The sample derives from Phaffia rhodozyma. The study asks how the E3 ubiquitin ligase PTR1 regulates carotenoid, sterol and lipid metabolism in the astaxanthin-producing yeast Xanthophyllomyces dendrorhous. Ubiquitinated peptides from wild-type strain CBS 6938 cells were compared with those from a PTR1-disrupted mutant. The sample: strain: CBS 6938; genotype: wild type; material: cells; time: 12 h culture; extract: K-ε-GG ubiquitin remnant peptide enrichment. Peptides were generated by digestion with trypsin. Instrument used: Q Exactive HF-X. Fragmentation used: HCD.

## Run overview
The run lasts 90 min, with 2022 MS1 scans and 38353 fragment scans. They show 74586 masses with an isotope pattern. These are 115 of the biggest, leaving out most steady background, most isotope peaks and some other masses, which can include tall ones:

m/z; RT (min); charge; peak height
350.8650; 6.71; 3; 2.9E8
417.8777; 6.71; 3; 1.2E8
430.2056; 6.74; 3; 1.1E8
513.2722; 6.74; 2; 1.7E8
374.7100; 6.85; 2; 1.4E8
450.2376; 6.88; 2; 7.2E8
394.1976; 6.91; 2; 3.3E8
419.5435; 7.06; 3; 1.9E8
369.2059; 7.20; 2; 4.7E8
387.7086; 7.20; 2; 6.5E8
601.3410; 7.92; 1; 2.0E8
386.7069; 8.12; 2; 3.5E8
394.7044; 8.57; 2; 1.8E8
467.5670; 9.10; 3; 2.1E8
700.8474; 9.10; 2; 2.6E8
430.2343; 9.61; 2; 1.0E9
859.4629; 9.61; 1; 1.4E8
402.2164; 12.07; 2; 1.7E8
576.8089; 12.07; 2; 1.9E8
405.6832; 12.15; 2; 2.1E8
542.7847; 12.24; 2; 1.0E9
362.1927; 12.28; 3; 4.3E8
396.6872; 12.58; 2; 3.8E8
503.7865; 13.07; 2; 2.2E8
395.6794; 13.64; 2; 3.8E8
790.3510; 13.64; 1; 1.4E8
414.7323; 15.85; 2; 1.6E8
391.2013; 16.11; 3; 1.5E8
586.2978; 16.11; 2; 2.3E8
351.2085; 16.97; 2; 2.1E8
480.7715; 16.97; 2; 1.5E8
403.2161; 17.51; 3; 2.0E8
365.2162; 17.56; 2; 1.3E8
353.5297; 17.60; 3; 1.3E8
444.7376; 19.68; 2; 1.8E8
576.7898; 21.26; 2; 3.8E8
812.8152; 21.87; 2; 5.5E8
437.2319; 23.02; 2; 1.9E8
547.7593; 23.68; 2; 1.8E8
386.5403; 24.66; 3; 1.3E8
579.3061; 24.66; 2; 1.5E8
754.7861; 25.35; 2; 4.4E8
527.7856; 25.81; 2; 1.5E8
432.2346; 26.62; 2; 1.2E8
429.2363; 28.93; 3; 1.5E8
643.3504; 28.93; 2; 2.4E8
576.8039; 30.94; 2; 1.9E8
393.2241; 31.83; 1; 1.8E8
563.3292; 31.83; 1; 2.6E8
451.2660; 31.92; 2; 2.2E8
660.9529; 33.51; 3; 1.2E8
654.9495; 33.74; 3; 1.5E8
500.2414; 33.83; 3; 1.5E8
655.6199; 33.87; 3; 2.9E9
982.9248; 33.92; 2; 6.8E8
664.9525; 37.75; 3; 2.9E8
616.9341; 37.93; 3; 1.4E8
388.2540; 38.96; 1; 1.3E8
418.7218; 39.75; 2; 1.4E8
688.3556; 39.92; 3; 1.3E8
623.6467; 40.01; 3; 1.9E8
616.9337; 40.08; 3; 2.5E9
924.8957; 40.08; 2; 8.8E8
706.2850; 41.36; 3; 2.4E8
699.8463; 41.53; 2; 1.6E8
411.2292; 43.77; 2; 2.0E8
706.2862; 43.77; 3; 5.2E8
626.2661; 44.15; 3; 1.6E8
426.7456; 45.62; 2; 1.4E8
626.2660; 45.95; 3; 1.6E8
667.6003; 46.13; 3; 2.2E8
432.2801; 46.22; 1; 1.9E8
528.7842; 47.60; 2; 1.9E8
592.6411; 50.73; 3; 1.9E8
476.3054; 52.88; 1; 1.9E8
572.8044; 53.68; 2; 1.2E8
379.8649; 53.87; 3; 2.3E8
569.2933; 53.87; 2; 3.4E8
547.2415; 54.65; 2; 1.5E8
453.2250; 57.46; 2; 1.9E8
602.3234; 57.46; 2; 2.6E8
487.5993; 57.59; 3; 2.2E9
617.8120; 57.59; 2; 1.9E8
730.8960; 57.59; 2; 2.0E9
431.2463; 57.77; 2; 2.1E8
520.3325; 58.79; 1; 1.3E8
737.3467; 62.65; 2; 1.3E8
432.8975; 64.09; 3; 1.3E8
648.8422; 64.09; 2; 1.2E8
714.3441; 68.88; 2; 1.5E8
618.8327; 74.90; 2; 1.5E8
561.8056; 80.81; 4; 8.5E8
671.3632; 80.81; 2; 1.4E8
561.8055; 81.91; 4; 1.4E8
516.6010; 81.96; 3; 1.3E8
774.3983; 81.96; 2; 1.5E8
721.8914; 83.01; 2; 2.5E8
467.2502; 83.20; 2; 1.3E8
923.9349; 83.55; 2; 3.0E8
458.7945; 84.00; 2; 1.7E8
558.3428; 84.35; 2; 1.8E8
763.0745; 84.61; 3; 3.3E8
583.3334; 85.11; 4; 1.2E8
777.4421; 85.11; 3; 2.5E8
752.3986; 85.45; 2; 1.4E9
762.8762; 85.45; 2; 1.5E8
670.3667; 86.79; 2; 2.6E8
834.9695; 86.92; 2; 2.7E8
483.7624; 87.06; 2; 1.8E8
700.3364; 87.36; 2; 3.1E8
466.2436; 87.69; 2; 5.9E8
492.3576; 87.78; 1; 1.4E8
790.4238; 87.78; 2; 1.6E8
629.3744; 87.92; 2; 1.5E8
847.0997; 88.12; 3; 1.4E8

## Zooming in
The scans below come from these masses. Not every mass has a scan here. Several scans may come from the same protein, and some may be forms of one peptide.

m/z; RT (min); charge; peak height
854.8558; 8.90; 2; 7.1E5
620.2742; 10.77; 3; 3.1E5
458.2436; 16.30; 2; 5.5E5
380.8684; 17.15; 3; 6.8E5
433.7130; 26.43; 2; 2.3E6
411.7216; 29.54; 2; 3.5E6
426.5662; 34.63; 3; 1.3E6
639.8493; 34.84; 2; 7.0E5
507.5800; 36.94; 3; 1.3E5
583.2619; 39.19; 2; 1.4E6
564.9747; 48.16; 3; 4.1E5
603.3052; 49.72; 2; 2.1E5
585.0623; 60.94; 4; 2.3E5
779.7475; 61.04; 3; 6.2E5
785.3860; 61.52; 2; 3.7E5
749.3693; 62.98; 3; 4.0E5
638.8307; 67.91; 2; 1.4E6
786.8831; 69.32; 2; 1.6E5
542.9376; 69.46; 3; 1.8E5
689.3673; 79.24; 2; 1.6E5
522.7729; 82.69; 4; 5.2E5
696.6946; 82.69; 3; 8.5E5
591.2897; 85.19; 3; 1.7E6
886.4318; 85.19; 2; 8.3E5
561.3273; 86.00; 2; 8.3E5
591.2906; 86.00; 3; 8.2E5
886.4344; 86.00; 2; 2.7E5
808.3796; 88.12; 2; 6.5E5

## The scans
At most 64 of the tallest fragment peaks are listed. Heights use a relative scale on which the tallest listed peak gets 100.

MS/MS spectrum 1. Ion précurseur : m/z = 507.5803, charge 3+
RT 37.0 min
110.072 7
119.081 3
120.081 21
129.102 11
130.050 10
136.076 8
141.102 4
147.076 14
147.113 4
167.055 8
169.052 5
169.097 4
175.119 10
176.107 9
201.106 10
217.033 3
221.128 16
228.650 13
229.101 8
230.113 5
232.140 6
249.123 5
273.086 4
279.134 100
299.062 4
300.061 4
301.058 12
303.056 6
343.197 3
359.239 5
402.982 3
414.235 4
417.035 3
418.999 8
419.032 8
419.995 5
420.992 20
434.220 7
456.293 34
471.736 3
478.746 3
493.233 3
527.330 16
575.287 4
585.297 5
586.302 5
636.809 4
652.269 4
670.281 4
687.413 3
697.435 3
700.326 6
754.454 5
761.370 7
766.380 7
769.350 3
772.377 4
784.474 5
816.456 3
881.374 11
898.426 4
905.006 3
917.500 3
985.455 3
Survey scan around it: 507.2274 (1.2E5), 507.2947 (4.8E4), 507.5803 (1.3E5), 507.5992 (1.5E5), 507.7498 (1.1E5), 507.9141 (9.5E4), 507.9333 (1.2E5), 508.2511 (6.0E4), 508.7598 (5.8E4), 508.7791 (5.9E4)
Peptide: FTSTVSHWQASNR
How sure: 0.99
Source protein: FAD dependent oxidoreductase (A0A0F7SUY1, Phaffia rhodozyma)
Annotated peaks: immonium H at 110.07 | immonium F at 120.08 | y_1+ at 175.12 | a_2+ at 221.13 | b_2+ at 249.12 | y_8++ at 493.23 | y_5+ at 575.29 | y_11++ at 636.81 | y_6+ at 761.37 | y_7+ at 898.43 | y_8+ at 985.46

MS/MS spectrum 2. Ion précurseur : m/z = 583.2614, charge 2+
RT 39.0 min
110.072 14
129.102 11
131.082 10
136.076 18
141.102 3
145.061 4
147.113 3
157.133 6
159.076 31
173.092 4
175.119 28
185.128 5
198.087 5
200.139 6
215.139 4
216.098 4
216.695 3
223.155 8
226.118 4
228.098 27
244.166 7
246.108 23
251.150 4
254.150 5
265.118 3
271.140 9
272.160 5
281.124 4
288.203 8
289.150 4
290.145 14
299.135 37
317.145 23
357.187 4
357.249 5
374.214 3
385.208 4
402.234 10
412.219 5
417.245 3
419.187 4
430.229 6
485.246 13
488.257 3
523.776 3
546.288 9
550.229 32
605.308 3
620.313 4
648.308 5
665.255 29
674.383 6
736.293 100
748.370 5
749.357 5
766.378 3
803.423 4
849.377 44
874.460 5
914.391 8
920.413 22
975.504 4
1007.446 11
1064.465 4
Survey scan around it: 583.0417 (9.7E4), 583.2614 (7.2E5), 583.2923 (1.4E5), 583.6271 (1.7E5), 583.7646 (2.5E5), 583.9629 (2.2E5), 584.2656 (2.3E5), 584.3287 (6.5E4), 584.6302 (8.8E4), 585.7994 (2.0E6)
Peptide: TGSAIADMEDR
How sure: 0.99
Source protein: Glucose-6-phosphate 1-epimerase (A0A0F7SFM6, Phaffia rhodozyma)
Annotated peaks: a_2+ at 131.08 | GS internal at 145.06 | AI-CO internal at 157.13 | b_2+ at 159.08 | y_1+ at 175.12 | AI internal at 185.13 | GSA-H2O internal at 198.09 | GSA internal at 216.10 | b_3-H2O+ at 228.10 | b_3+ at 246.11 | SAI-H2O internal at 254.15 | SAI internal at 272.16 | a_4+ at 289.15 | y_2+ at 290.15 | b_4-H2O+ at 299.14 | b_4+ at 317.15 | a_5+ at 402.23 | b_5-H2O+ at 412.22 | y_3+ at 419.19 | b_5+ at 430.23 | y_4+ at 550.23 | y_5+ at 665.26 | y_6+ at 736.29 | y_7+ at 849.38 | y_8+ at 920.41 | y_9+ at 1007.45 | y_10+ at 1064.47

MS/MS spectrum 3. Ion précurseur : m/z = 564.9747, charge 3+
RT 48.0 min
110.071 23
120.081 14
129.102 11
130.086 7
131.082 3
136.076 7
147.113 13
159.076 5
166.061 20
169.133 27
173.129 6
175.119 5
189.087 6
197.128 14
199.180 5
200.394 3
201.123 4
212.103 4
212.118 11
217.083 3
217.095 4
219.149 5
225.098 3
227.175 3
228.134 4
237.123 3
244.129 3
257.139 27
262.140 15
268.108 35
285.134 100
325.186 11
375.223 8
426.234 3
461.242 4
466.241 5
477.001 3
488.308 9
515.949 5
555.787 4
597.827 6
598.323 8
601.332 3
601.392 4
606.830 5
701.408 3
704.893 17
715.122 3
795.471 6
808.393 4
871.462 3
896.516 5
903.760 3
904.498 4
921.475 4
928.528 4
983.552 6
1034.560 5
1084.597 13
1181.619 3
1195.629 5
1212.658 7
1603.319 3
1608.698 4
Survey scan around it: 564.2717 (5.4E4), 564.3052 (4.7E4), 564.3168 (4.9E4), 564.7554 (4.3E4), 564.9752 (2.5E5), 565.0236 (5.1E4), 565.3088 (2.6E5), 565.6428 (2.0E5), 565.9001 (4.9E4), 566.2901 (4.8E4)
Peptide: FHPVQTSTGHIIIDK
How sure: 0.99
Source protein: Oxidative stress survival, Svf1-like (A0A0F7SLX1, Phaffia rhodozyma)
Annotated peaks: immonium H at 110.07 | immonium F at 120.08 | y_1-H2O+ at 129.10 | y_1-NH3+ at 130.09 | TG-CO internal at 131.08 | y_1+ at 147.11 | TG internal at 159.08 | PV-CO internal at 169.13 | TS internal at 189.09 | PV internal at 197.13 | II-CO internal at 199.18 | II internal at 227.18 | VQ internal at 228.13 | y_2-H2O+ at 244.13 | a_2+ at 257.14 | y_2+ at 262.14 | b_2+ at 285.13 | PVQ internal at 325.19 | y_3+ at 375.22 | PVQT internal at 426.23 | y_4+ at 488.31 | y_14+++ at 515.95 | y_11-H2O++ at 597.83 | y_11-NH3++ at 598.32 | y_5+ at 601.39 | y_11++ at 606.83 | y_13++ at 704.89 | y_7+ at 795.47 | y_8+ at 896.52 | y_9+ at 983.55 | y_10+ at 1084.60 | y_11-NH3+ at 1195.63 | y_11+ at 1212.66

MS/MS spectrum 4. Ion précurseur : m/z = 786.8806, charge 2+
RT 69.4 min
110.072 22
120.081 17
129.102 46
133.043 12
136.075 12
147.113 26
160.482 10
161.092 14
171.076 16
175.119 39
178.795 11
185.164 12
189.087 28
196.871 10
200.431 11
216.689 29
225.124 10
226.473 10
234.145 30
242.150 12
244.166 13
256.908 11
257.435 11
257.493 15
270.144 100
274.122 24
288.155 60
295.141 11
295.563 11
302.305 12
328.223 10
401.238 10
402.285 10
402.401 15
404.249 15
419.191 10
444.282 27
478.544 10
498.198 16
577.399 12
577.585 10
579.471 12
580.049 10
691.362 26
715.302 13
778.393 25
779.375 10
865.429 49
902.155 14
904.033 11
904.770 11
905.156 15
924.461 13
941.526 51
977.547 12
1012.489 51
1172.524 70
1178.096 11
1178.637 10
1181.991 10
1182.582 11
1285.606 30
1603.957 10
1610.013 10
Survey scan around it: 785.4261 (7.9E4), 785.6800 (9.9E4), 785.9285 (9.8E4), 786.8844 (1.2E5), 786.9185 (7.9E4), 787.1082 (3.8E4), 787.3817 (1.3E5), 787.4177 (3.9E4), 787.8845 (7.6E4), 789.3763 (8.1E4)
Peptide: TSVIC[Carbamidomethyl]FSSGTEGLSK
How sure: 0.99
Source protein: Acyl-CoA synthetase (A0A0F7SHD1, Phaffia rhodozyma)
Annotated peaks: immonium F at 120.08 | y_1-H2O+ at 129.10 | immonium C(cam) at 133.04 | y_1+ at 147.11 | a_2+ at 161.09 | b_2-H2O+ at 171.08 | b_2+ at 189.09 | y_2+ at 234.15 | b_3-H2O+ at 270.14 | IC[Carbamidomethyl] internal at 274.12 | b_3+ at 288.16 | b_4+ at 401.24 | y_4+ at 404.25 | y_7+ at 691.36 | y_8+ at 778.39 | y_9+ at 865.43 | y_10+ at 1012.49 | y_11+ at 1172.52 | y_12+ at 1285.61

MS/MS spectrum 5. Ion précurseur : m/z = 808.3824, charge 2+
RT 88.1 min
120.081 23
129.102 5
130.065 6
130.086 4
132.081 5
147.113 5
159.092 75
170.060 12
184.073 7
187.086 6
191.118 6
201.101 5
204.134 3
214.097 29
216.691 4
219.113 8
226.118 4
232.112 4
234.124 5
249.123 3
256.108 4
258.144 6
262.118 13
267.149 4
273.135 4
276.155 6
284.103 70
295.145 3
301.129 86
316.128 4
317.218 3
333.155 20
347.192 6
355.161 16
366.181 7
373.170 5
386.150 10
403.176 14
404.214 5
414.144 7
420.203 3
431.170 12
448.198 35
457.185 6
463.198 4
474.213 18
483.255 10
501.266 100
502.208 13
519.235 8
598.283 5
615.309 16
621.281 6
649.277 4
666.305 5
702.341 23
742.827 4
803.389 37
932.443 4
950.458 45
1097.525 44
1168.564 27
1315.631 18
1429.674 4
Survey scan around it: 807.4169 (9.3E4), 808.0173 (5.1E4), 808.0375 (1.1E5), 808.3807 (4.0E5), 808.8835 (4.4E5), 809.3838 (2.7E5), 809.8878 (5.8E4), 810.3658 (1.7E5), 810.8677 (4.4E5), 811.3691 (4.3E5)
Peptide: WNFAFFTSNPGAEK
How sure: 0.99
Source protein: Oxidative stress survival, Svf1-like (A0A0F7SLX1, Phaffia rhodozyma)
Annotated peaks: immonium F at 120.08 | y_1-H2O+ at 129.10 | y_1-NH3+ at 130.09 | y_1+ at 147.11 | immonium W at 159.09 | FA-CO internal at 191.12 | FA internal at 219.11 | PGA internal at 226.12 | NF-CO internal at 234.12 | FT internal at 249.12 | y_2-H2O+ at 258.14 | NF internal at 262.12 | FF-CO internal at 267.15 | a_2+ at 273.14 | y_2+ at 276.16 | b_2-NH3+ at 284.10 | FF internal at 295.15 | b_2+ at 301.13 | NFA internal at 333.16 | y_3+ at 347.19 | PGAE internal at 355.16 | FAF internal at 366.18 | y_4+ at 404.21 | a_3+ at 420.20 | b_3-NH3+ at 431.17 | b_3+ at 448.20 | y_5-H2O+ at 483.26 | y_5+ at 501.27 | b_4-NH3+ at 502.21 | b_4+ at 519.24 | y_6-NH3+ at 598.28 | y_6+ at 615.31 | b_5-NH3+ at 649.28 | b_5+ at 666.31 | y_7+ at 702.34 | y_8+ at 803.39 | y_9-H2O+ at 932.44 | y_9+ at 950.46 | y_10+ at 1097.53 | y_11+ at 1168.56 | y_12+ at 1315.63 | y_13+ at 1429.67

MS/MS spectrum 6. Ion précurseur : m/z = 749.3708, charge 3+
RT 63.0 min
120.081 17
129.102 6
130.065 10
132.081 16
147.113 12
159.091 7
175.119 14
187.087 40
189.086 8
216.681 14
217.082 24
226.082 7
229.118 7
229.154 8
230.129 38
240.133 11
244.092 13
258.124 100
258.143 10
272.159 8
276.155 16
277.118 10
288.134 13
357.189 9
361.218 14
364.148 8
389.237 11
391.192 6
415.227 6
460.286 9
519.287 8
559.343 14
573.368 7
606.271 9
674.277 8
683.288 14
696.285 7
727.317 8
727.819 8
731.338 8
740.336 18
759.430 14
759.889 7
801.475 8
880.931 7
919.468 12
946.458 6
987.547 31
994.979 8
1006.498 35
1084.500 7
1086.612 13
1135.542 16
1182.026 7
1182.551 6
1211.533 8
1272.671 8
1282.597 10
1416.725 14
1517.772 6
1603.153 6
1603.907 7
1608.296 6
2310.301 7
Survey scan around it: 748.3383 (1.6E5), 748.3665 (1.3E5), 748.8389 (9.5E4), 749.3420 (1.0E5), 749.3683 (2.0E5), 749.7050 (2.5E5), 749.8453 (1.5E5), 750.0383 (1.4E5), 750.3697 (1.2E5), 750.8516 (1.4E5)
Peptide: AWVENETGSGEVGEK[GG]GLIEK
How sure: 0.99
Source protein: Oxidative stress survival, Svf1-like (A0A0F7SLX1, Phaffia rhodozyma)
Annotated peaks: y_1-H2O+ at 129.10 | y_2-NH3++ at 130.07 | y_1+ at 147.11 | immonium W at 159.09 | a_2+ at 230.13 | b_2+ at 258.12 | y_2-H2O+ at 258.14 | y_2+ at 276.16 | b_3+ at 357.19 | y_3+ at 389.24 | y_5+ at 559.34 | y_6+ at 801.48 | y_16++ at 880.93 | y_8+ at 987.55 | y_18++ at 994.98 | y_9+ at 1086.61 | y_11+ at 1272.67 | y_13+ at 1416.73 | y_14+ at 1517.77

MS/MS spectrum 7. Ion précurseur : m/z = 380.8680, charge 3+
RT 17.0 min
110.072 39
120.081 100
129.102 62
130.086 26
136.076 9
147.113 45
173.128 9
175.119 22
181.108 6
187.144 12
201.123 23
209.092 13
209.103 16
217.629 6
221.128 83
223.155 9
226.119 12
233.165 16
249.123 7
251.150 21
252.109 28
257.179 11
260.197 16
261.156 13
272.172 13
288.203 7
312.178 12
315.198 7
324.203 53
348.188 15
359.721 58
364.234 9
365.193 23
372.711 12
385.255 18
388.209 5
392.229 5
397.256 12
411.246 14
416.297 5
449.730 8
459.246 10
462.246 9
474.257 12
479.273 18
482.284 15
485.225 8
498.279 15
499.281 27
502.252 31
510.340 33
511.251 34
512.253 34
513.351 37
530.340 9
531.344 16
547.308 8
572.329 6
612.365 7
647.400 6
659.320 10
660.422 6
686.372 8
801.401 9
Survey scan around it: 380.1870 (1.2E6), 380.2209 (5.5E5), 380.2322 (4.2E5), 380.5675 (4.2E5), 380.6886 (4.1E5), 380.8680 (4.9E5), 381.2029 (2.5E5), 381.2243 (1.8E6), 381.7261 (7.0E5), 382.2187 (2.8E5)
Peptide: NKPDGFAVHR
How sure: 0.99
Source protein: Oxidative stress survival, Svf1-like (A0A0F7SLX1, Phaffia rhodozyma)
Annotated peaks: immonium H at 110.07 | immonium F at 120.08 | y_1+ at 175.12 | b_2-NH3+ at 226.12 | y_2+ at 312.18 | y_3+ at 411.25 | y_8++ at 449.73 | y_4+ at 482.28 | b_6+ at 659.32 | y_6+ at 686.37 | y_7+ at 801.40
Probably co-isolated: KNVHFPLRK (3+, m/z 380.23): y_1+ at 147.11 | y_3+ at 416.30 | b_4+ at 479.27 | y_4+ at 513.35 | y_5+ at 660.42

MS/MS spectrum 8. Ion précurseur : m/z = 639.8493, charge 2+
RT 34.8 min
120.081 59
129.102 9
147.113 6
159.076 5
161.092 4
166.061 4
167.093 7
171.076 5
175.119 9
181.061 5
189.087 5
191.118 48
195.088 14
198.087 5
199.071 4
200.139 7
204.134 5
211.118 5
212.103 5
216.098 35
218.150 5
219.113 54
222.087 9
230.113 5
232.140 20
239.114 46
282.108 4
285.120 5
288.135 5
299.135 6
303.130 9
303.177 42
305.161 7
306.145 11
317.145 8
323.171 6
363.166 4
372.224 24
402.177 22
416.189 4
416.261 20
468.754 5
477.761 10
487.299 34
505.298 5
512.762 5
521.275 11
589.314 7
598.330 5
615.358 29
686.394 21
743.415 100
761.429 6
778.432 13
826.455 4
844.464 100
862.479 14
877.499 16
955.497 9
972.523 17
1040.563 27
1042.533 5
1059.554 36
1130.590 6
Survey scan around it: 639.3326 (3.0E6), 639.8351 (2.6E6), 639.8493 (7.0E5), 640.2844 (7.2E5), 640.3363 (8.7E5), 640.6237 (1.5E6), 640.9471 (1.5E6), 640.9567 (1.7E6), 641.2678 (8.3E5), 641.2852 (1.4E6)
Peptide: STNLTNFKPAGK selected as M+1
How sure: 0.99
Source protein: Oxidative stress survival, Svf1-like (A0A0F7SLX1, Phaffia rhodozyma)
Annotated peaks: immonium F at 120.08 | y_1-H2O+ at 129.10 | y_1+ at 147.11 | a_2+ at 161.09 | b_2-H2O+ at 171.08 | b_2+ at 189.09 | y_2+ at 204.13 | b_3-H2O+ at 285.12 | b_3+ at 303.13 | TNF internal at 363.17 | y_4+ at 372.22 | y_7+ at 761.43 | y_8-H2O+ at 844.46 | y_8+ at 862.48

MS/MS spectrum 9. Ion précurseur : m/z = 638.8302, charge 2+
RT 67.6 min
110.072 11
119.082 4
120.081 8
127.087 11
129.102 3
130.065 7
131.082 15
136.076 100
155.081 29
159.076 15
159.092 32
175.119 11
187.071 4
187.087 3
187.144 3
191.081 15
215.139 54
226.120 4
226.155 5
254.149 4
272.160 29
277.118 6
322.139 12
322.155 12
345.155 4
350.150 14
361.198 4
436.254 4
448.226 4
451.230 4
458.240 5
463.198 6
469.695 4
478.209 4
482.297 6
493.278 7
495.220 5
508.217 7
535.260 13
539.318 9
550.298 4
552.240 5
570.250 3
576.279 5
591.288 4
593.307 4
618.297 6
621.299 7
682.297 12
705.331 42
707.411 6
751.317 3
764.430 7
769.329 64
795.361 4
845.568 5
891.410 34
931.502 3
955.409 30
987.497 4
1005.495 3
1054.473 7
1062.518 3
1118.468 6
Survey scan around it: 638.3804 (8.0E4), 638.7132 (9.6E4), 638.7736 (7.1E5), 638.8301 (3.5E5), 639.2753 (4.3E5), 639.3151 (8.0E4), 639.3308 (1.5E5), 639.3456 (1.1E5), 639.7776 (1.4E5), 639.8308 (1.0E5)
Peptide: none found

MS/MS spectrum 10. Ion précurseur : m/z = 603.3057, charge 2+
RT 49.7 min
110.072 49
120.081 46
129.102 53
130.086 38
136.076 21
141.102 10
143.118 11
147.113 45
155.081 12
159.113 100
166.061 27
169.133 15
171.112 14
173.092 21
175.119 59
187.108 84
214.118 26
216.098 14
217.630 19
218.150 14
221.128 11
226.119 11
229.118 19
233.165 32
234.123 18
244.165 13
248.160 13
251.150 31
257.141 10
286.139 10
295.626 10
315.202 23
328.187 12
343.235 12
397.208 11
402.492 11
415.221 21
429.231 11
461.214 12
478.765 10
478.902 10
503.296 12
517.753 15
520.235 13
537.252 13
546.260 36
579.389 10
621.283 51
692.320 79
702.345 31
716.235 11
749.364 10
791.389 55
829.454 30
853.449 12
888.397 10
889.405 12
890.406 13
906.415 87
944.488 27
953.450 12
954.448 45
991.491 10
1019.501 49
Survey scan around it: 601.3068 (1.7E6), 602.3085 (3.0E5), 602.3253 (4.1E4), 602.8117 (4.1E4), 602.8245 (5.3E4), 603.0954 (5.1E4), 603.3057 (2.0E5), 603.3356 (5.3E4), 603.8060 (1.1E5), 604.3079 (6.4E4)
Peptide: SVIDVATETDR
How sure: 0.99
Source protein: Glucose-6-phosphate 1-epimerase (A0A0F7SFM6, Phaffia rhodozyma)
Annotated peaks: a_2+ at 159.11 | y_1+ at 175.12 | b_2+ at 187.11 | DVA internal at 286.14 | VID internal at 328.19 | b_4-H2O+ at 397.21 | b_4+ at 415.22 | y_4+ at 520.24 | y_5+ at 621.28 | y_6+ at 692.32 | y_7+ at 791.39 | y_8-H2O+ at 888.40 | y_8+ at 906.42 | y_9+ at 1019.50

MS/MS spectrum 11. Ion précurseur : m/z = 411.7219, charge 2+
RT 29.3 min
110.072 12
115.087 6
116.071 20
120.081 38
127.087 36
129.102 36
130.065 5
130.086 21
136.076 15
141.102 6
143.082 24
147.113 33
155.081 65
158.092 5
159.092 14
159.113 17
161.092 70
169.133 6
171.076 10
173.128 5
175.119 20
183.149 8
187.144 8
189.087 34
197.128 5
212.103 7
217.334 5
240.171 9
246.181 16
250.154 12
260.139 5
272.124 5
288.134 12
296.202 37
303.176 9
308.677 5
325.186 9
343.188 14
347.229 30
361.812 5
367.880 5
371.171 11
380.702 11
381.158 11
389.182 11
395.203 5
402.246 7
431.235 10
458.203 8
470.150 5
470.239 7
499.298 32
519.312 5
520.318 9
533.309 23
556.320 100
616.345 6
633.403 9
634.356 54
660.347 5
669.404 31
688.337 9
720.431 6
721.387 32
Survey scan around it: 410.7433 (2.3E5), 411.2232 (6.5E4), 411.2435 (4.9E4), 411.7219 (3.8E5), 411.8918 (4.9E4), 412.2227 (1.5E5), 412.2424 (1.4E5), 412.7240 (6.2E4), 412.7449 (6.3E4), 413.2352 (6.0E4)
Peptide: TSTWTVK
How sure: 0.99
Source protein: Glucose-6-phosphate 1-epimerase (A0A0F7SFM6, Phaffia rhodozyma)
Annotated peaks: y_1-H2O+ at 129.10 | y_1-NH3+ at 130.09 | y_1+ at 147.11 | immonium W at 159.09 | a_2+ at 161.09 | b_2-H2O+ at 171.08 | b_2+ at 189.09 | y_2+ at 246.18 | b_3-H2O+ at 272.12 | y_5-H2O++ at 308.68 | y_3+ at 347.23 | TWT-H2O internal at 371.17 | TWT internal at 389.18 | b_4-H2O+ at 458.20 | y_4+ at 533.31 | y_5-H2O+ at 616.35 | y_5+ at 634.36 | y_6+ at 721.39

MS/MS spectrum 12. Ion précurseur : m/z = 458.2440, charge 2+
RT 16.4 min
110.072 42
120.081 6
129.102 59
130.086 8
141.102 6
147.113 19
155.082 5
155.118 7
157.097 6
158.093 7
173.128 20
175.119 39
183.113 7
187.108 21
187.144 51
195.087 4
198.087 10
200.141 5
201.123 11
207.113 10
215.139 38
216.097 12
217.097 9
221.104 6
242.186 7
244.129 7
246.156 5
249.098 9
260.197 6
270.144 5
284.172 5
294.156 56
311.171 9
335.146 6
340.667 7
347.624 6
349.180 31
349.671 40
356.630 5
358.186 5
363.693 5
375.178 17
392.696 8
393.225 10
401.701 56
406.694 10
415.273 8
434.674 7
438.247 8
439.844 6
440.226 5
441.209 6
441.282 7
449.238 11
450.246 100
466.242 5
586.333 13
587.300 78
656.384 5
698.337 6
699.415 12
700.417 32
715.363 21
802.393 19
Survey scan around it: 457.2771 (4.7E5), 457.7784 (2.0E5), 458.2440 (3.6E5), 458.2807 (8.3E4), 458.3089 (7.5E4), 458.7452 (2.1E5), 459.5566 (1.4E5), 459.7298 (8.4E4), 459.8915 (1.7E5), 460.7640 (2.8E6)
Peptide: LSQHGFAR
How sure: 0.99
Source protein: Glucose-6-phosphate 1-epimerase (A0A0F7SFM6, Phaffia rhodozyma)
Annotated peaks: immonium H at 110.07 | immonium F at 120.08 | y_1-NH3+ at 158.09 | a_2+ at 173.13 | y_1+ at 175.12 | b_2-H2O+ at 183.11 | HG internal at 195.09 | SQ-H2O internal at 198.09 | b_2+ at 201.12 | SQ internal at 216.10 | y_2+ at 246.16 | y_5++ at 294.16 | b_3-H2O+ at 311.17 | y_6-NH3++ at 349.67 | y_6++ at 358.19 | y_7-H2O++ at 392.70 | y_3+ at 393.23 | y_7++ at 401.70 | a_4+ at 438.25 | precursor-H2O++ at 449.24 | y_4+ at 450.25 | b_4+ at 466.24 | y_5+ at 587.30 | y_6-NH3+ at 698.34 | y_6+ at 715.36 | y_7+ at 802.39

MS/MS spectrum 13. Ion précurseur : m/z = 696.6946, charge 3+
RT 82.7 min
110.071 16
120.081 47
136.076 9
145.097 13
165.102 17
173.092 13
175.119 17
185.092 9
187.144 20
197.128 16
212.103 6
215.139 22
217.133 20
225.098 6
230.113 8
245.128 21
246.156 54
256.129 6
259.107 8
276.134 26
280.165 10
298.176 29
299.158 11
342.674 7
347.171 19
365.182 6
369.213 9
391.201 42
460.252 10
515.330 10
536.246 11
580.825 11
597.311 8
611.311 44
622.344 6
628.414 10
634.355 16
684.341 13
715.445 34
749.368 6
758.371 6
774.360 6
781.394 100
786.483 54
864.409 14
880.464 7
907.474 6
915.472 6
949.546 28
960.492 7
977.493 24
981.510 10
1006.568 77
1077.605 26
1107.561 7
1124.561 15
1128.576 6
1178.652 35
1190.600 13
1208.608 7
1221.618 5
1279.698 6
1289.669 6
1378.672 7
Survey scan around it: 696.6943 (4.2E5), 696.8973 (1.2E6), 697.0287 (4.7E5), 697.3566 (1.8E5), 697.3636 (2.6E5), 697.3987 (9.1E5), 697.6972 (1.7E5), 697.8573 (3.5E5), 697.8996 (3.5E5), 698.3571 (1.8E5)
Peptide: FQALLHSYFTVPSHVDAR
How sure: 0.99
Source protein: Glucose-6-phosphate 1-epimerase (A0A0F7SFM6, Phaffia rhodozyma)
Annotated peaks: immonium H at 110.07 | immonium F at 120.08 | immonium Y at 136.08 | y_1+ at 175.12 | PS internal at 185.09 | VP internal at 197.13 | HS internal at 225.10 | y_2+ at 246.16 | b_2-NH3+ at 259.11 | b_2+ at 276.13 | TVP-H2O internal at 280.17 | TVP internal at 298.18 | y_5++ at 299.16 | y_6++ at 342.67 | b_3+ at 347.17 | y_7++ at 391.20 | b_4+ at 460.25 | PSHVD internal at 536.25 | y_5+ at 597.31 | y_6+ at 684.34 | y_13-H2O++ at 749.37 | y_13++ at 758.37 | y_7+ at 781.39 | y_8+ at 880.46 | b_8+ at 960.49 | y_9+ at 981.51 | b_9+ at 1107.56 | y_10+ at 1128.58 | b_10-H2O+ at 1190.60 | b_10+ at 1208.61 | b_11-H2O+ at 1289.67 | y_12+ at 1378.67
Probably co-isolated: ITTAGYASLNLIR (2+, m/z 696.90): b_2+ at 215.14 | y_4+ at 515.33 | y_5+ at 628.41 | y_6+ at 715.45 | y_7+ at 786.48 | y_8+ at 949.55 | y_9+ at 1006.57 | y_10+ at 1077.61 | y_11+ at 1178.65 | y_12+ at 1279.70

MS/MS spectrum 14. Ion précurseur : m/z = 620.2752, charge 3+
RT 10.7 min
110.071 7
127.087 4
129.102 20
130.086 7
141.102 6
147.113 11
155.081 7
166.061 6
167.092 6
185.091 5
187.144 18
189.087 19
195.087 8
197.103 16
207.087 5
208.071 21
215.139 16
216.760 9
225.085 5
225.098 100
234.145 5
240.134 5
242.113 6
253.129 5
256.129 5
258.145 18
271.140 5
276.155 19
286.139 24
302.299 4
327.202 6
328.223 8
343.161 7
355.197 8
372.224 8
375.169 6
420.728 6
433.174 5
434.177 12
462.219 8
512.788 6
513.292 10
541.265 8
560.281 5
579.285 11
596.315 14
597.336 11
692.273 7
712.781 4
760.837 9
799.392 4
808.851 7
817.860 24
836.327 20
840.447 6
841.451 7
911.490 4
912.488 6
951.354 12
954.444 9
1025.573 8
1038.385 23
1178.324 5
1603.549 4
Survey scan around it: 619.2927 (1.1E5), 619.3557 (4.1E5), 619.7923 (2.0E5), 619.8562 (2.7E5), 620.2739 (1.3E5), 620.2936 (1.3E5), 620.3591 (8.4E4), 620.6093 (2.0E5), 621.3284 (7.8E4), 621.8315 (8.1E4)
Peptide: SHPSGLK[GG]SDGSDDADEK
How sure: 0.99
Source protein: Predicted K /H-antiporter (A0A0F7SMC5, Phaffia rhodozyma)
Annotated peaks: immonium H at 110.07 | y_1-H2O+ at 129.10 | y_1-NH3+ at 130.09 | y_1+ at 147.11 | PS internal at 185.09 | a_2+ at 197.10 | b_2-H2O+ at 207.09 | b_2+ at 225.10 | PSG internal at 242.11 | y_2-H2O+ at 258.15 | y_2+ at 276.16 | PSGL internal at 355.20 | y_4+ at 462.22 | b_6+ at 579.29 | PSGLK[GG] internal at 597.34 | y_6+ at 692.27 | y_15-H2O++ at 808.85 | y_15++ at 817.86 | y_8+ at 836.33 | y_9+ at 951.35 | y_10+ at 1038.39

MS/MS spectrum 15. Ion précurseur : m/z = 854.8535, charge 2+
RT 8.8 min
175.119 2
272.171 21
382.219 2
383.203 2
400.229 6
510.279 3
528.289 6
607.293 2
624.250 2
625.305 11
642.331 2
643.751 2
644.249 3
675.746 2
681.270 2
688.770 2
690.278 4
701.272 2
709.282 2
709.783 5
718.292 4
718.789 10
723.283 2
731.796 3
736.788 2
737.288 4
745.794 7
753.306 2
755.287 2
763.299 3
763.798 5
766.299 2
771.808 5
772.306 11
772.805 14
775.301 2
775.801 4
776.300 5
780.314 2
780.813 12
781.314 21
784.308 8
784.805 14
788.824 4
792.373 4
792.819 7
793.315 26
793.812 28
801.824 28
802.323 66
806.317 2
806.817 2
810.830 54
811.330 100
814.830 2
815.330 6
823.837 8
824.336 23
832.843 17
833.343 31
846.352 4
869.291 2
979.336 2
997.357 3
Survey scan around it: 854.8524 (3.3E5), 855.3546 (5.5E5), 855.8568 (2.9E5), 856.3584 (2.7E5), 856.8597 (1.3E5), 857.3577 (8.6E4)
Peptide: unidentified

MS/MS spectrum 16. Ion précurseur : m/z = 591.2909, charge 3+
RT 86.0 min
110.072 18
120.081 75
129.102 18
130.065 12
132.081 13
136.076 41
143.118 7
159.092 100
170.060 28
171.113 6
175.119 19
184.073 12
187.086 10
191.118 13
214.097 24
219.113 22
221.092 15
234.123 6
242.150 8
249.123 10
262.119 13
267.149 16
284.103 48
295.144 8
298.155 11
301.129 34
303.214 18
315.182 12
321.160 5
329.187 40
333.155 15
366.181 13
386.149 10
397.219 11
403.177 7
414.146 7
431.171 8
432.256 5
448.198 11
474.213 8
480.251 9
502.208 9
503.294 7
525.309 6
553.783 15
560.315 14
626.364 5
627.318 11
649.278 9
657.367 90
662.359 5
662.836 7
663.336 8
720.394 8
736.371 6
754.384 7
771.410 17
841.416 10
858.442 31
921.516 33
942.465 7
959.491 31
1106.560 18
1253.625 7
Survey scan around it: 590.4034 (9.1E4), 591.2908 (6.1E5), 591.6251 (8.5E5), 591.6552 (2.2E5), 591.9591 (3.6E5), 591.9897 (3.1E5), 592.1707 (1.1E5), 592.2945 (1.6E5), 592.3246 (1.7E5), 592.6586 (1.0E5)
Compared with scan 5, the neutral mass is about 156.10 Da heavier. Shared peaks include scan 5's b_2+ and b_3+. Moved by the same mass: that scan's y_1+ to 303.21 (y_2+ here), y_2+ to 432.26 (y_3+ here), y_3+ to 503.29 (y_4+ here), y_4+ to 560.32 (y_5+ here), y_5+ to 657.37 (y_6+ here).
Peptide: WNFAFFTSNPGAEKR
How sure: 0.99
Source protein: Oxidative stress survival, Svf1-like (A0A0F7SLX1, Phaffia rhodozyma)
Annotated peaks: immonium F at 120.08 | immonium W at 159.09 | y_1+ at 175.12 | FA-CO internal at 191.12 | FA internal at 219.11 | NF-CO internal at 234.12 | FT internal at 249.12 | NF internal at 262.12 | FF-CO internal at 267.15 | b_2-NH3+ at 284.10 | FF internal at 295.14 | b_2+ at 301.13 | y_2+ at 303.21 | y_6++ at 329.19 | NFA internal at 333.16 | FAF internal at 366.18 | b_3-NH3+ at 431.17 | y_3+ at 432.26 | b_3+ at 448.20 | y_9++ at 480.25 | b_4-NH3+ at 502.21 | y_4+ at 503.29 | y_10++ at 553.78 | y_5+ at 560.32 | y_11++ at 627.32 | b_5-NH3+ at 649.28 | y_6+ at 657.37 | y_12++ at 662.84 | y_12++ 13C at 663.34 | y_13++ at 736.37 | y_7-NH3+ at 754.38 | y_7+ at 771.41 | y_8-NH3+ at 841.42 | y_8+ at 858.44 | y_9-NH3+ at 942.47 | y_9+ at 959.49 | y_10+ at 1106.56 | y_11+ at 1253.63

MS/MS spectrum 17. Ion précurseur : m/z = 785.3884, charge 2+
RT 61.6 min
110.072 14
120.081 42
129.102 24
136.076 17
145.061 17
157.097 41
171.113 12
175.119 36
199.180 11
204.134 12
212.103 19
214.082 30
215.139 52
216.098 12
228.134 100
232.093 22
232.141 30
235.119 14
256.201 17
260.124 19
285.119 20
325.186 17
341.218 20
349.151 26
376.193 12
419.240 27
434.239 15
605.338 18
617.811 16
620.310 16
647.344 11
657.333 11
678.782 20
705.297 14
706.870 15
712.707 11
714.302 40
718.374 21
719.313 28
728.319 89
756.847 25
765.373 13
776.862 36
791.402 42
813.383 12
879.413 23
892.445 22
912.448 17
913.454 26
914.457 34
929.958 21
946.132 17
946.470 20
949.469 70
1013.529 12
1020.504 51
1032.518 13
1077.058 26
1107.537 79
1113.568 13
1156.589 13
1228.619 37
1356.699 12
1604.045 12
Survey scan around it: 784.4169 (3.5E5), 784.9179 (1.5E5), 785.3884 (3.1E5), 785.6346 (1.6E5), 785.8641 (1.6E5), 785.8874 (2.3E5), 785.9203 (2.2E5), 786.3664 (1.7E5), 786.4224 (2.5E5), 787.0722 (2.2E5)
Peptide: no peptide assigned

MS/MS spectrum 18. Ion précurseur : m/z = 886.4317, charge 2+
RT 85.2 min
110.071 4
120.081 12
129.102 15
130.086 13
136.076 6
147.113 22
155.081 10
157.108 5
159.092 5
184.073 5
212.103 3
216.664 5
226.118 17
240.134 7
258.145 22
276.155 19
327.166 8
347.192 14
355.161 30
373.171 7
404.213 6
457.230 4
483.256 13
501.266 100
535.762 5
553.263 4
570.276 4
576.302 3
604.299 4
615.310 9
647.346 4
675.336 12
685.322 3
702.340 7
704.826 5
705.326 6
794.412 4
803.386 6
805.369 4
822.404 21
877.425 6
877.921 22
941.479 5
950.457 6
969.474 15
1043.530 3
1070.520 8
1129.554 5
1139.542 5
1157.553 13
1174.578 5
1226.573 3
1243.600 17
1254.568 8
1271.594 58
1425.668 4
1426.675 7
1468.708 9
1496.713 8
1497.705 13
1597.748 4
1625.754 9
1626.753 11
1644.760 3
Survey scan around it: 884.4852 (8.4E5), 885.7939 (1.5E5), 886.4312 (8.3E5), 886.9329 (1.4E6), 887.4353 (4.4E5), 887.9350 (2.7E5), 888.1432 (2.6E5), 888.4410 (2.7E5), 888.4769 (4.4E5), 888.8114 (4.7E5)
Relative to scan 5, the neutral mass is about 156.10 Da heavier. Shared peaks include that scan's y_2+, y_3+, y_4+, y_5+, y_6+, y_7+, y_8+ and y_9+. Shifted by that mass: scan 5's b_2+ to 457.23 (b_3+ here), b_3+ to 604.30 (b_4+ here), b_4+ to 675.34 (b_5+ here), b_5+ to 822.40 (b_6+ here).
Peptide: RWNFAFFTSNPGAEK
How sure: 0.99
Source protein: Oxidative stress survival, Svf1-like (A0A0F7SLX1, Phaffia rhodozyma)
Annotated peaks: immonium F at 120.08 | y_1-H2O+ at 129.10 | y_1-NH3+ at 130.09 | y_1+ at 147.11 | PG internal at 155.08 | immonium W at 159.09 | NP internal at 212.10 | PGA internal at 226.12 | y_2-H2O+ at 258.15 | y_2+ at 276.16 | y_3+ at 347.19 | PGAE internal at 355.16 | y_4+ at 404.21 | b_3+ at 457.23 | y_5-H2O+ at 483.26 | y_5+ at 501.27 | b_8++ at 535.76 | b_9-H2O++ at 570.28 | a_4+ at 576.30 | b_4+ at 604.30 | y_6+ at 615.31 | b_5+ at 675.34 | y_7+ at 702.34 | b_12-NH3++ at 704.83 | b_12-NH3++ 13C at 705.33 | a_6+ at 794.41 | y_8+ at 803.39 | b_6+ at 822.40 | precursor-H2O++ at 877.43 | precursor-NH3++ at 877.92 | a_7+ at 941.48 | y_9+ at 950.46 | b_7+ at 969.47 | b_8+ at 1070.52 | a_9+ at 1129.55 | b_9-H2O+ at 1139.54 | b_9+ at 1157.55 | a_10+ at 1243.60 | b_10-NH3+ at 1254.57 | b_10+ at 1271.59 | b_12+ at 1425.67 | b_12+ 13C at 1426.68 | a_13+ at 1468.71 | b_13+ at 1496.71 | b_13+ 13C at 1497.71 | y_14-H2O+ at 1597.75 | b_14+ at 1625.75 | b_14+ 13C at 1626.75

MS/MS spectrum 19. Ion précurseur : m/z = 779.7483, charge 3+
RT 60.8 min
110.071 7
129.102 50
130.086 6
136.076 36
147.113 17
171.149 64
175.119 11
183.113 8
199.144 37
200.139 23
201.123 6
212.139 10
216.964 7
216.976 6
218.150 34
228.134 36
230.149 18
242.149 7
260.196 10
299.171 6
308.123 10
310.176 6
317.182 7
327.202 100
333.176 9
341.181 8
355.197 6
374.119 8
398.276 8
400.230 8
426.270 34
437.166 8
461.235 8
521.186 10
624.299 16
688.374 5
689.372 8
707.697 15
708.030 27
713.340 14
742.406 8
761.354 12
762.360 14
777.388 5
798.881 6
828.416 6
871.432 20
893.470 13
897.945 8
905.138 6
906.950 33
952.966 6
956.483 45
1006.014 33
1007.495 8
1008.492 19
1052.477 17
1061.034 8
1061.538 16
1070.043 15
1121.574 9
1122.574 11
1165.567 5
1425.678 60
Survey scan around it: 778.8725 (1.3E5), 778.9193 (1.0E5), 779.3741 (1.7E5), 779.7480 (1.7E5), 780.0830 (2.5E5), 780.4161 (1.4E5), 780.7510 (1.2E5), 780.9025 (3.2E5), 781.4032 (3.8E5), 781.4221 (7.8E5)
Peptide: VVQVVASTKPYIYQHYQDAK
How sure: 0.99
Source protein: Oxidative stress survival, Svf1-like (A0A0F7SLX1, Phaffia rhodozyma)
Annotated peaks: immonium H at 110.07 | y_1-H2O+ at 129.10 | y_1-NH3+ at 130.09 | immonium Y at 136.08 | y_1+ at 147.11 | a_2+ at 171.15 | b_2+ at 199.14 | y_2-H2O+ at 200.14 | y_2-NH3+ at 201.12 | TK-H2O internal at 212.14 | y_2+ at 218.15 | VQ internal at 228.13 | TK internal at 230.15 | STK-H2O internal at 299.17 | b_3-NH3+ at 310.18 | STK internal at 317.18 | b_3+ at 327.20 | y_3+ at 333.18 | a_4+ at 398.28 | b_4+ at 426.27 | y_4+ at 461.24 | y_5+ at 624.30 | y_11++ at 713.34 | y_6+ at 761.35 | y_12++ at 777.39 | y_14++ at 871.43 | y_15-H2O++ at 897.95 | y_15++ at 906.95 | y_16++ at 956.48 | y_17++ at 1006.01 | y_8+ at 1052.48 | y_18-H2O++ at 1061.03 | y_18-NH3++ at 1061.54 | y_18++ at 1070.04 | y_9+ at 1165.57 | y_11+ at 1425.68

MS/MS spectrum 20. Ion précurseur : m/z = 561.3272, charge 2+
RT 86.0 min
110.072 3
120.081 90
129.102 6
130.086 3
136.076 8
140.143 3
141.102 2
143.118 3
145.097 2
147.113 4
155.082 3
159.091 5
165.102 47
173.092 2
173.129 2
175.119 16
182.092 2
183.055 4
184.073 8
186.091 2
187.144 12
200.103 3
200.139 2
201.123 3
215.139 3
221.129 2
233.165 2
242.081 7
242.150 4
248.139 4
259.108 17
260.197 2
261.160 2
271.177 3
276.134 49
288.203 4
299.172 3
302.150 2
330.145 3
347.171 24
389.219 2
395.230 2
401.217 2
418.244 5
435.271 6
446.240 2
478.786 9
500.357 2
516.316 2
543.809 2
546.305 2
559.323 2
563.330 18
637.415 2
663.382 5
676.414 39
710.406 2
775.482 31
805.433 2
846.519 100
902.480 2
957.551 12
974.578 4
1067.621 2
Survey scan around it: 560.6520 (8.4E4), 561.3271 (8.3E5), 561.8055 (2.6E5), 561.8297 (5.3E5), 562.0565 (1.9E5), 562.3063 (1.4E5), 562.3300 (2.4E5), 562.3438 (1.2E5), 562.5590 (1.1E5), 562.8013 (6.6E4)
Peptide: FQAVIQFLR
How sure: 0.99
Source protein: Ubiquitin-like protein ATG12 (A0A0F7SG94, Phaffia rhodozyma)
Annotated peaks: immonium F at 120.08 | y_1+ at 175.12 | QA internal at 200.10 | FL-CO internal at 233.17 | IQ internal at 242.15 | a_2+ at 248.14 | b_2-NH3+ at 259.11 | FL internal at 261.16 | y_2-NH3+ at 271.18 | b_2+ at 276.13 | y_2+ at 288.20 | QAV internal at 299.17 | b_3-NH3+ at 330.15 | b_3+ at 347.17 | IQF internal at 389.22 | y_3-NH3+ at 418.24 | y_3+ at 435.27 | b_4+ at 446.24 | y_4-NH3+ at 546.31 | b_5+ at 559.32 | y_4+ at 563.33 | y_5+ at 676.41 | y_6+ at 775.48 | y_7+ at 846.52 | y_8-NH3+ at 957.55 | y_8+ at 974.58

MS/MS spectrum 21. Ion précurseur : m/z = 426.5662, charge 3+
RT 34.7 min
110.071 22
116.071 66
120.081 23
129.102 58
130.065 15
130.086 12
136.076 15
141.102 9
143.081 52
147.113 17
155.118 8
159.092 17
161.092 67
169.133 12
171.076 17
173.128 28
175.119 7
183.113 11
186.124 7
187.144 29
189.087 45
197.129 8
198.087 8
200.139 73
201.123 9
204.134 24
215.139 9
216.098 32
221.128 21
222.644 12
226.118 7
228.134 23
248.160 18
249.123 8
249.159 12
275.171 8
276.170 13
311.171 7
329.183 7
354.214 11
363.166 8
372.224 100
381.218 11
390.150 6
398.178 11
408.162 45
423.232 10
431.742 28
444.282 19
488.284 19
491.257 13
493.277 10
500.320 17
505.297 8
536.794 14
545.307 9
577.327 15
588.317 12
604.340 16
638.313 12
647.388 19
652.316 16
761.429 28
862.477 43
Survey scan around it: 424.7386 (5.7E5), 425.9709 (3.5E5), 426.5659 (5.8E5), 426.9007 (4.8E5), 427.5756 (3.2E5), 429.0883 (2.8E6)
Peptide: STNLTNFKPAGK
How sure: 0.99
Source protein: Oxidative stress survival, Svf1-like (A0A0F7SLX1, Phaffia rhodozyma)
Annotated peaks: immonium F at 120.08 | y_1-H2O+ at 129.10 | y_1-NH3+ at 130.09 | y_1+ at 147.11 | a_2+ at 161.09 | b_2-H2O+ at 171.08 | y_2-H2O+ at 186.12 | b_2+ at 189.09 | y_2+ at 204.13 | PAG internal at 226.12 | y_3+ at 275.17 | TNL-H2O internal at 311.17 | TNL internal at 329.18 | y_4-H2O+ at 354.21 | TNF internal at 363.17 | y_4+ at 372.22 | y_7++ at 381.22 | y_8-NH3++ at 423.23 | y_8++ at 431.74 | y_9++ at 488.28 | TNFK internal at 491.26 | y_5+ at 500.32 | y_10-NH3++ at 536.79 | y_10++ at 545.31 | y_6+ at 647.39 | y_7+ at 761.43 | y_8+ at 862.48

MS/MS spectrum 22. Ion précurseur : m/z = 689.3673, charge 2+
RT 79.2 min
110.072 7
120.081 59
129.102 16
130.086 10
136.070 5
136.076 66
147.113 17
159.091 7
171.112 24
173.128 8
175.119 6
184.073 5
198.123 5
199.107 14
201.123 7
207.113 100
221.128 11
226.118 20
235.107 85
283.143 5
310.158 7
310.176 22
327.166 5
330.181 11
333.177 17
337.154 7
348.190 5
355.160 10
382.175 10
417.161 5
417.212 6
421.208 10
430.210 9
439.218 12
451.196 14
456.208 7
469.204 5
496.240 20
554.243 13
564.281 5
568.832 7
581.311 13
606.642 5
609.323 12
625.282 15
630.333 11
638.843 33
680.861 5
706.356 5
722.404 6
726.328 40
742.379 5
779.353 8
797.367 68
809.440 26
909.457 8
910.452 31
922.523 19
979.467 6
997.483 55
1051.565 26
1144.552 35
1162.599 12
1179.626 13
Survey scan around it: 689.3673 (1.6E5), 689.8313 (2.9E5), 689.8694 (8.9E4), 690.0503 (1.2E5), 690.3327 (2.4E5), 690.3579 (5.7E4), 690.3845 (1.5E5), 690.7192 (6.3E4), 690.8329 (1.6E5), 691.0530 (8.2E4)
Peptide: TPQELSLLYGEK
How sure: 0.99
Source protein: Glucose-6-phosphate 1-epimerase (A0A0F7SFM6, Phaffia rhodozyma)
Annotated peaks: y_1-H2O+ at 129.10 | y_1-NH3+ at 130.09 | immonium Y at 136.08 | y_1+ at 147.11 | a_2+ at 171.11 | b_2+ at 199.11 | b_3+ at 327.17 | y_3+ at 333.18 | PQE internal at 355.16 | b_4+ at 456.21 | y_4+ at 496.24 | y_10-H2O++ at 581.31 | y_5+ at 609.32 | y_11-NH3++ at 630.33 | y_11++ at 638.84 | y_6+ at 722.40 | y_7+ at 809.44 | y_8+ at 922.52 | y_9+ at 1051.57 | y_10-NH3+ at 1162.60 | y_10+ at 1179.63
Probably co-isolated: AYFSLATADEYK (2+, m/z 689.83): b_2+ at 235.11 | y_2+ at 310.18 | b_3+ at 382.18 | y_3+ at 439.22 | b_4+ at 469.20 | y_4+ at 554.24 | y_5+ at 625.28 | y_6+ at 726.33 | y_7+ at 797.37 | y_8+ at 910.45 | y_9+ at 997.48 | y_10+ at 1144.55

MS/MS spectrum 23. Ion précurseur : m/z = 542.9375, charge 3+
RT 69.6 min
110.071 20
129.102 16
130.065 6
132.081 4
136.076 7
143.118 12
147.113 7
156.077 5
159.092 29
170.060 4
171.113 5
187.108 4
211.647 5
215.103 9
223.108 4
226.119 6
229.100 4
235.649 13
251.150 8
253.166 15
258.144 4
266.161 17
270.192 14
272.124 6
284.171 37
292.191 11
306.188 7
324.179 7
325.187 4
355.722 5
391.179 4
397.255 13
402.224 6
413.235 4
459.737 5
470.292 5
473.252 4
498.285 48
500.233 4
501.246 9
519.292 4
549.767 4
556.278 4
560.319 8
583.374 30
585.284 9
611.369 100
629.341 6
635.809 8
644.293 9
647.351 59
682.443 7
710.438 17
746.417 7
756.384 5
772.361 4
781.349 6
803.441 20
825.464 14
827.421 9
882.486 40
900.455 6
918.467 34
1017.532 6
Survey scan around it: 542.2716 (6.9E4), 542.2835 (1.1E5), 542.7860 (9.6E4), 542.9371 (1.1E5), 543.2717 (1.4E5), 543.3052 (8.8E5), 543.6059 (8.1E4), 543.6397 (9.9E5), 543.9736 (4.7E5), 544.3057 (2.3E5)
Peptide: GLWTAVAFHGHGMSR
How sure: 0.90
Source protein: FAD dependent oxidoreductase (A0A0F7SUY1, Phaffia rhodozyma)
Annotated peaks: immonium H at 110.07 | a_2+ at 143.12 | immonium W at 159.09 | b_2+ at 171.11 | y_7++ at 391.18 | y_9++ at 500.23 | y_10++ at 549.77 | y_11++ at 585.28 | y_12++ at 635.81 | y_6+ at 644.29 | y_7+ at 781.35
Probably co-isolated: LRPMIVDGVSYLHK (3+, m/z 543.30): y_1+ at 147.11 | b_2+ at 270.19 | y_2+ at 284.17 | y_3+ at 397.26 | b_4+ at 498.29 | y_4+ at 560.32 | b_5+ at 611.37 | y_5+ at 647.35 | b_6+ at 710.44 | y_6+ at 746.42 | y_7+ at 803.44 | b_7+ at 825.46 | b_8+ at 882.49 | y_8+ at 918.47 | y_9+ at 1017.53

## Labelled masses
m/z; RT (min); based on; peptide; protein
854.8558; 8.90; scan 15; unknown; -
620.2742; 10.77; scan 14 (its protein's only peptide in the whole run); SHPSGLK[GG]SDGSDDADEK; Predicted K /H-antiporter (A0A0F7SMC5) (rests on one peptide)
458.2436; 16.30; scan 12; LSQHGFAR; Glucose-6-phosphate 1-epimerase (A0A0F7SFM6)
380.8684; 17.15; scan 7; NKPDGFAVHR; Oxidative stress survival, Svf1-like (A0A0F7SLX1)
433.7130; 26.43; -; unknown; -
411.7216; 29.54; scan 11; TSTWTVK; Glucose-6-phosphate 1-epimerase (A0A0F7SFM6)
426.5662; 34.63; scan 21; STNLTNFKPAGK; Oxidative stress survival, Svf1-like (A0A0F7SLX1)
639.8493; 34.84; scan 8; STNLTNFKPAGK selected as M+1; Oxidative stress survival, Svf1-like (A0A0F7SLX1)
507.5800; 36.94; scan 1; FTSTVSHWQASNR; FAD dependent oxidoreductase (A0A0F7SUY1)
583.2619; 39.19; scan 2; TGSAIADMEDR; Glucose-6-phosphate 1-epimerase (A0A0F7SFM6)
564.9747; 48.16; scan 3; FHPVQTSTGHIIIDK; Oxidative stress survival, Svf1-like (A0A0F7SLX1)
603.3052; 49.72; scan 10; SVIDVATETDR; Glucose-6-phosphate 1-epimerase (A0A0F7SFM6)
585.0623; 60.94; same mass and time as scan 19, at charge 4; VVQVVASTKPYIYQHYQDAK; Oxidative stress survival, Svf1-like (A0A0F7SLX1)
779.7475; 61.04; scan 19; VVQVVASTKPYIYQHYQDAK; Oxidative stress survival, Svf1-like (A0A0F7SLX1)
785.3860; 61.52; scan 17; unknown; -
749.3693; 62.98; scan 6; AWVENETGSGEVGEK[GG]GLIEK; Oxidative stress survival, Svf1-like (A0A0F7SLX1)
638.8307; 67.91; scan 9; unknown; -
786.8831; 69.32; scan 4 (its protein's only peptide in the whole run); TSVIC[Carbamidomethyl]FSSGTEGLSK; Acyl-CoA synthetase (A0A0F7SHD1) (rests on one peptide)
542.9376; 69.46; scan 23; GLWTAVAFHGHGMSR; FAD dependent oxidoreductase (A0A0F7SUY1)
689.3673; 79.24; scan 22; TPQELSLLYGEK; Glucose-6-phosphate 1-epimerase (A0A0F7SFM6)
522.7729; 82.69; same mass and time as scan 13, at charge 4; FQALLHSYFTVPSHVDAR; Glucose-6-phosphate 1-epimerase (A0A0F7SFM6)
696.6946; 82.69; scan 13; FQALLHSYFTVPSHVDAR; Glucose-6-phosphate 1-epimerase (A0A0F7SFM6)
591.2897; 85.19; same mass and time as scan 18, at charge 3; RWNFAFFTSNPGAEK; Oxidative stress survival, Svf1-like (A0A0F7SLX1)
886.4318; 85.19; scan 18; RWNFAFFTSNPGAEK; Oxidative stress survival, Svf1-like (A0A0F7SLX1)
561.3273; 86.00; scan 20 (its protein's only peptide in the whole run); FQAVIQFLR; Ubiquitin-like protein ATG12 (A0A0F7SG94) (rests on one peptide)
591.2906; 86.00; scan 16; WNFAFFTSNPGAEKR; Oxidative stress survival, Svf1-like (A0A0F7SLX1)
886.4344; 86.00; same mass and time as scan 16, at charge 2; WNFAFFTSNPGAEKR; Oxidative stress survival, Svf1-like (A0A0F7SLX1)
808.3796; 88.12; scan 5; WNFAFFTSNPGAEK; Oxidative stress survival, Svf1-like (A0A0F7SLX1)

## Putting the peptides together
- Scans 1 and 23: 2 peptides of FAD dependent oxidoreductase (A0A0F7SUY1, Phaffia rhodozyma). These scans cover residues 8-20 and 415-429 of its 499 residues.
- Scans 2, 10, 11, 12, 13 and 22: 6 peptides of Glucose-6-phosphate 1-epimerase (A0A0F7SFM6, Phaffia rhodozyma). These scans cover residues 82-96, 155-172, 196-206, 211-222 and 246-256 of its 290 residues.
- Scans 3, 5, 6, 7, 8, 16, 18, 19 and 21: 8 peptides of Oxidative stress survival, Svf1-like (A0A0F7SLX1, Phaffia rhodozyma). These scans cover residues 99-110, 174-198, 224-239, 336-355 and 369-388 of its 414 residues.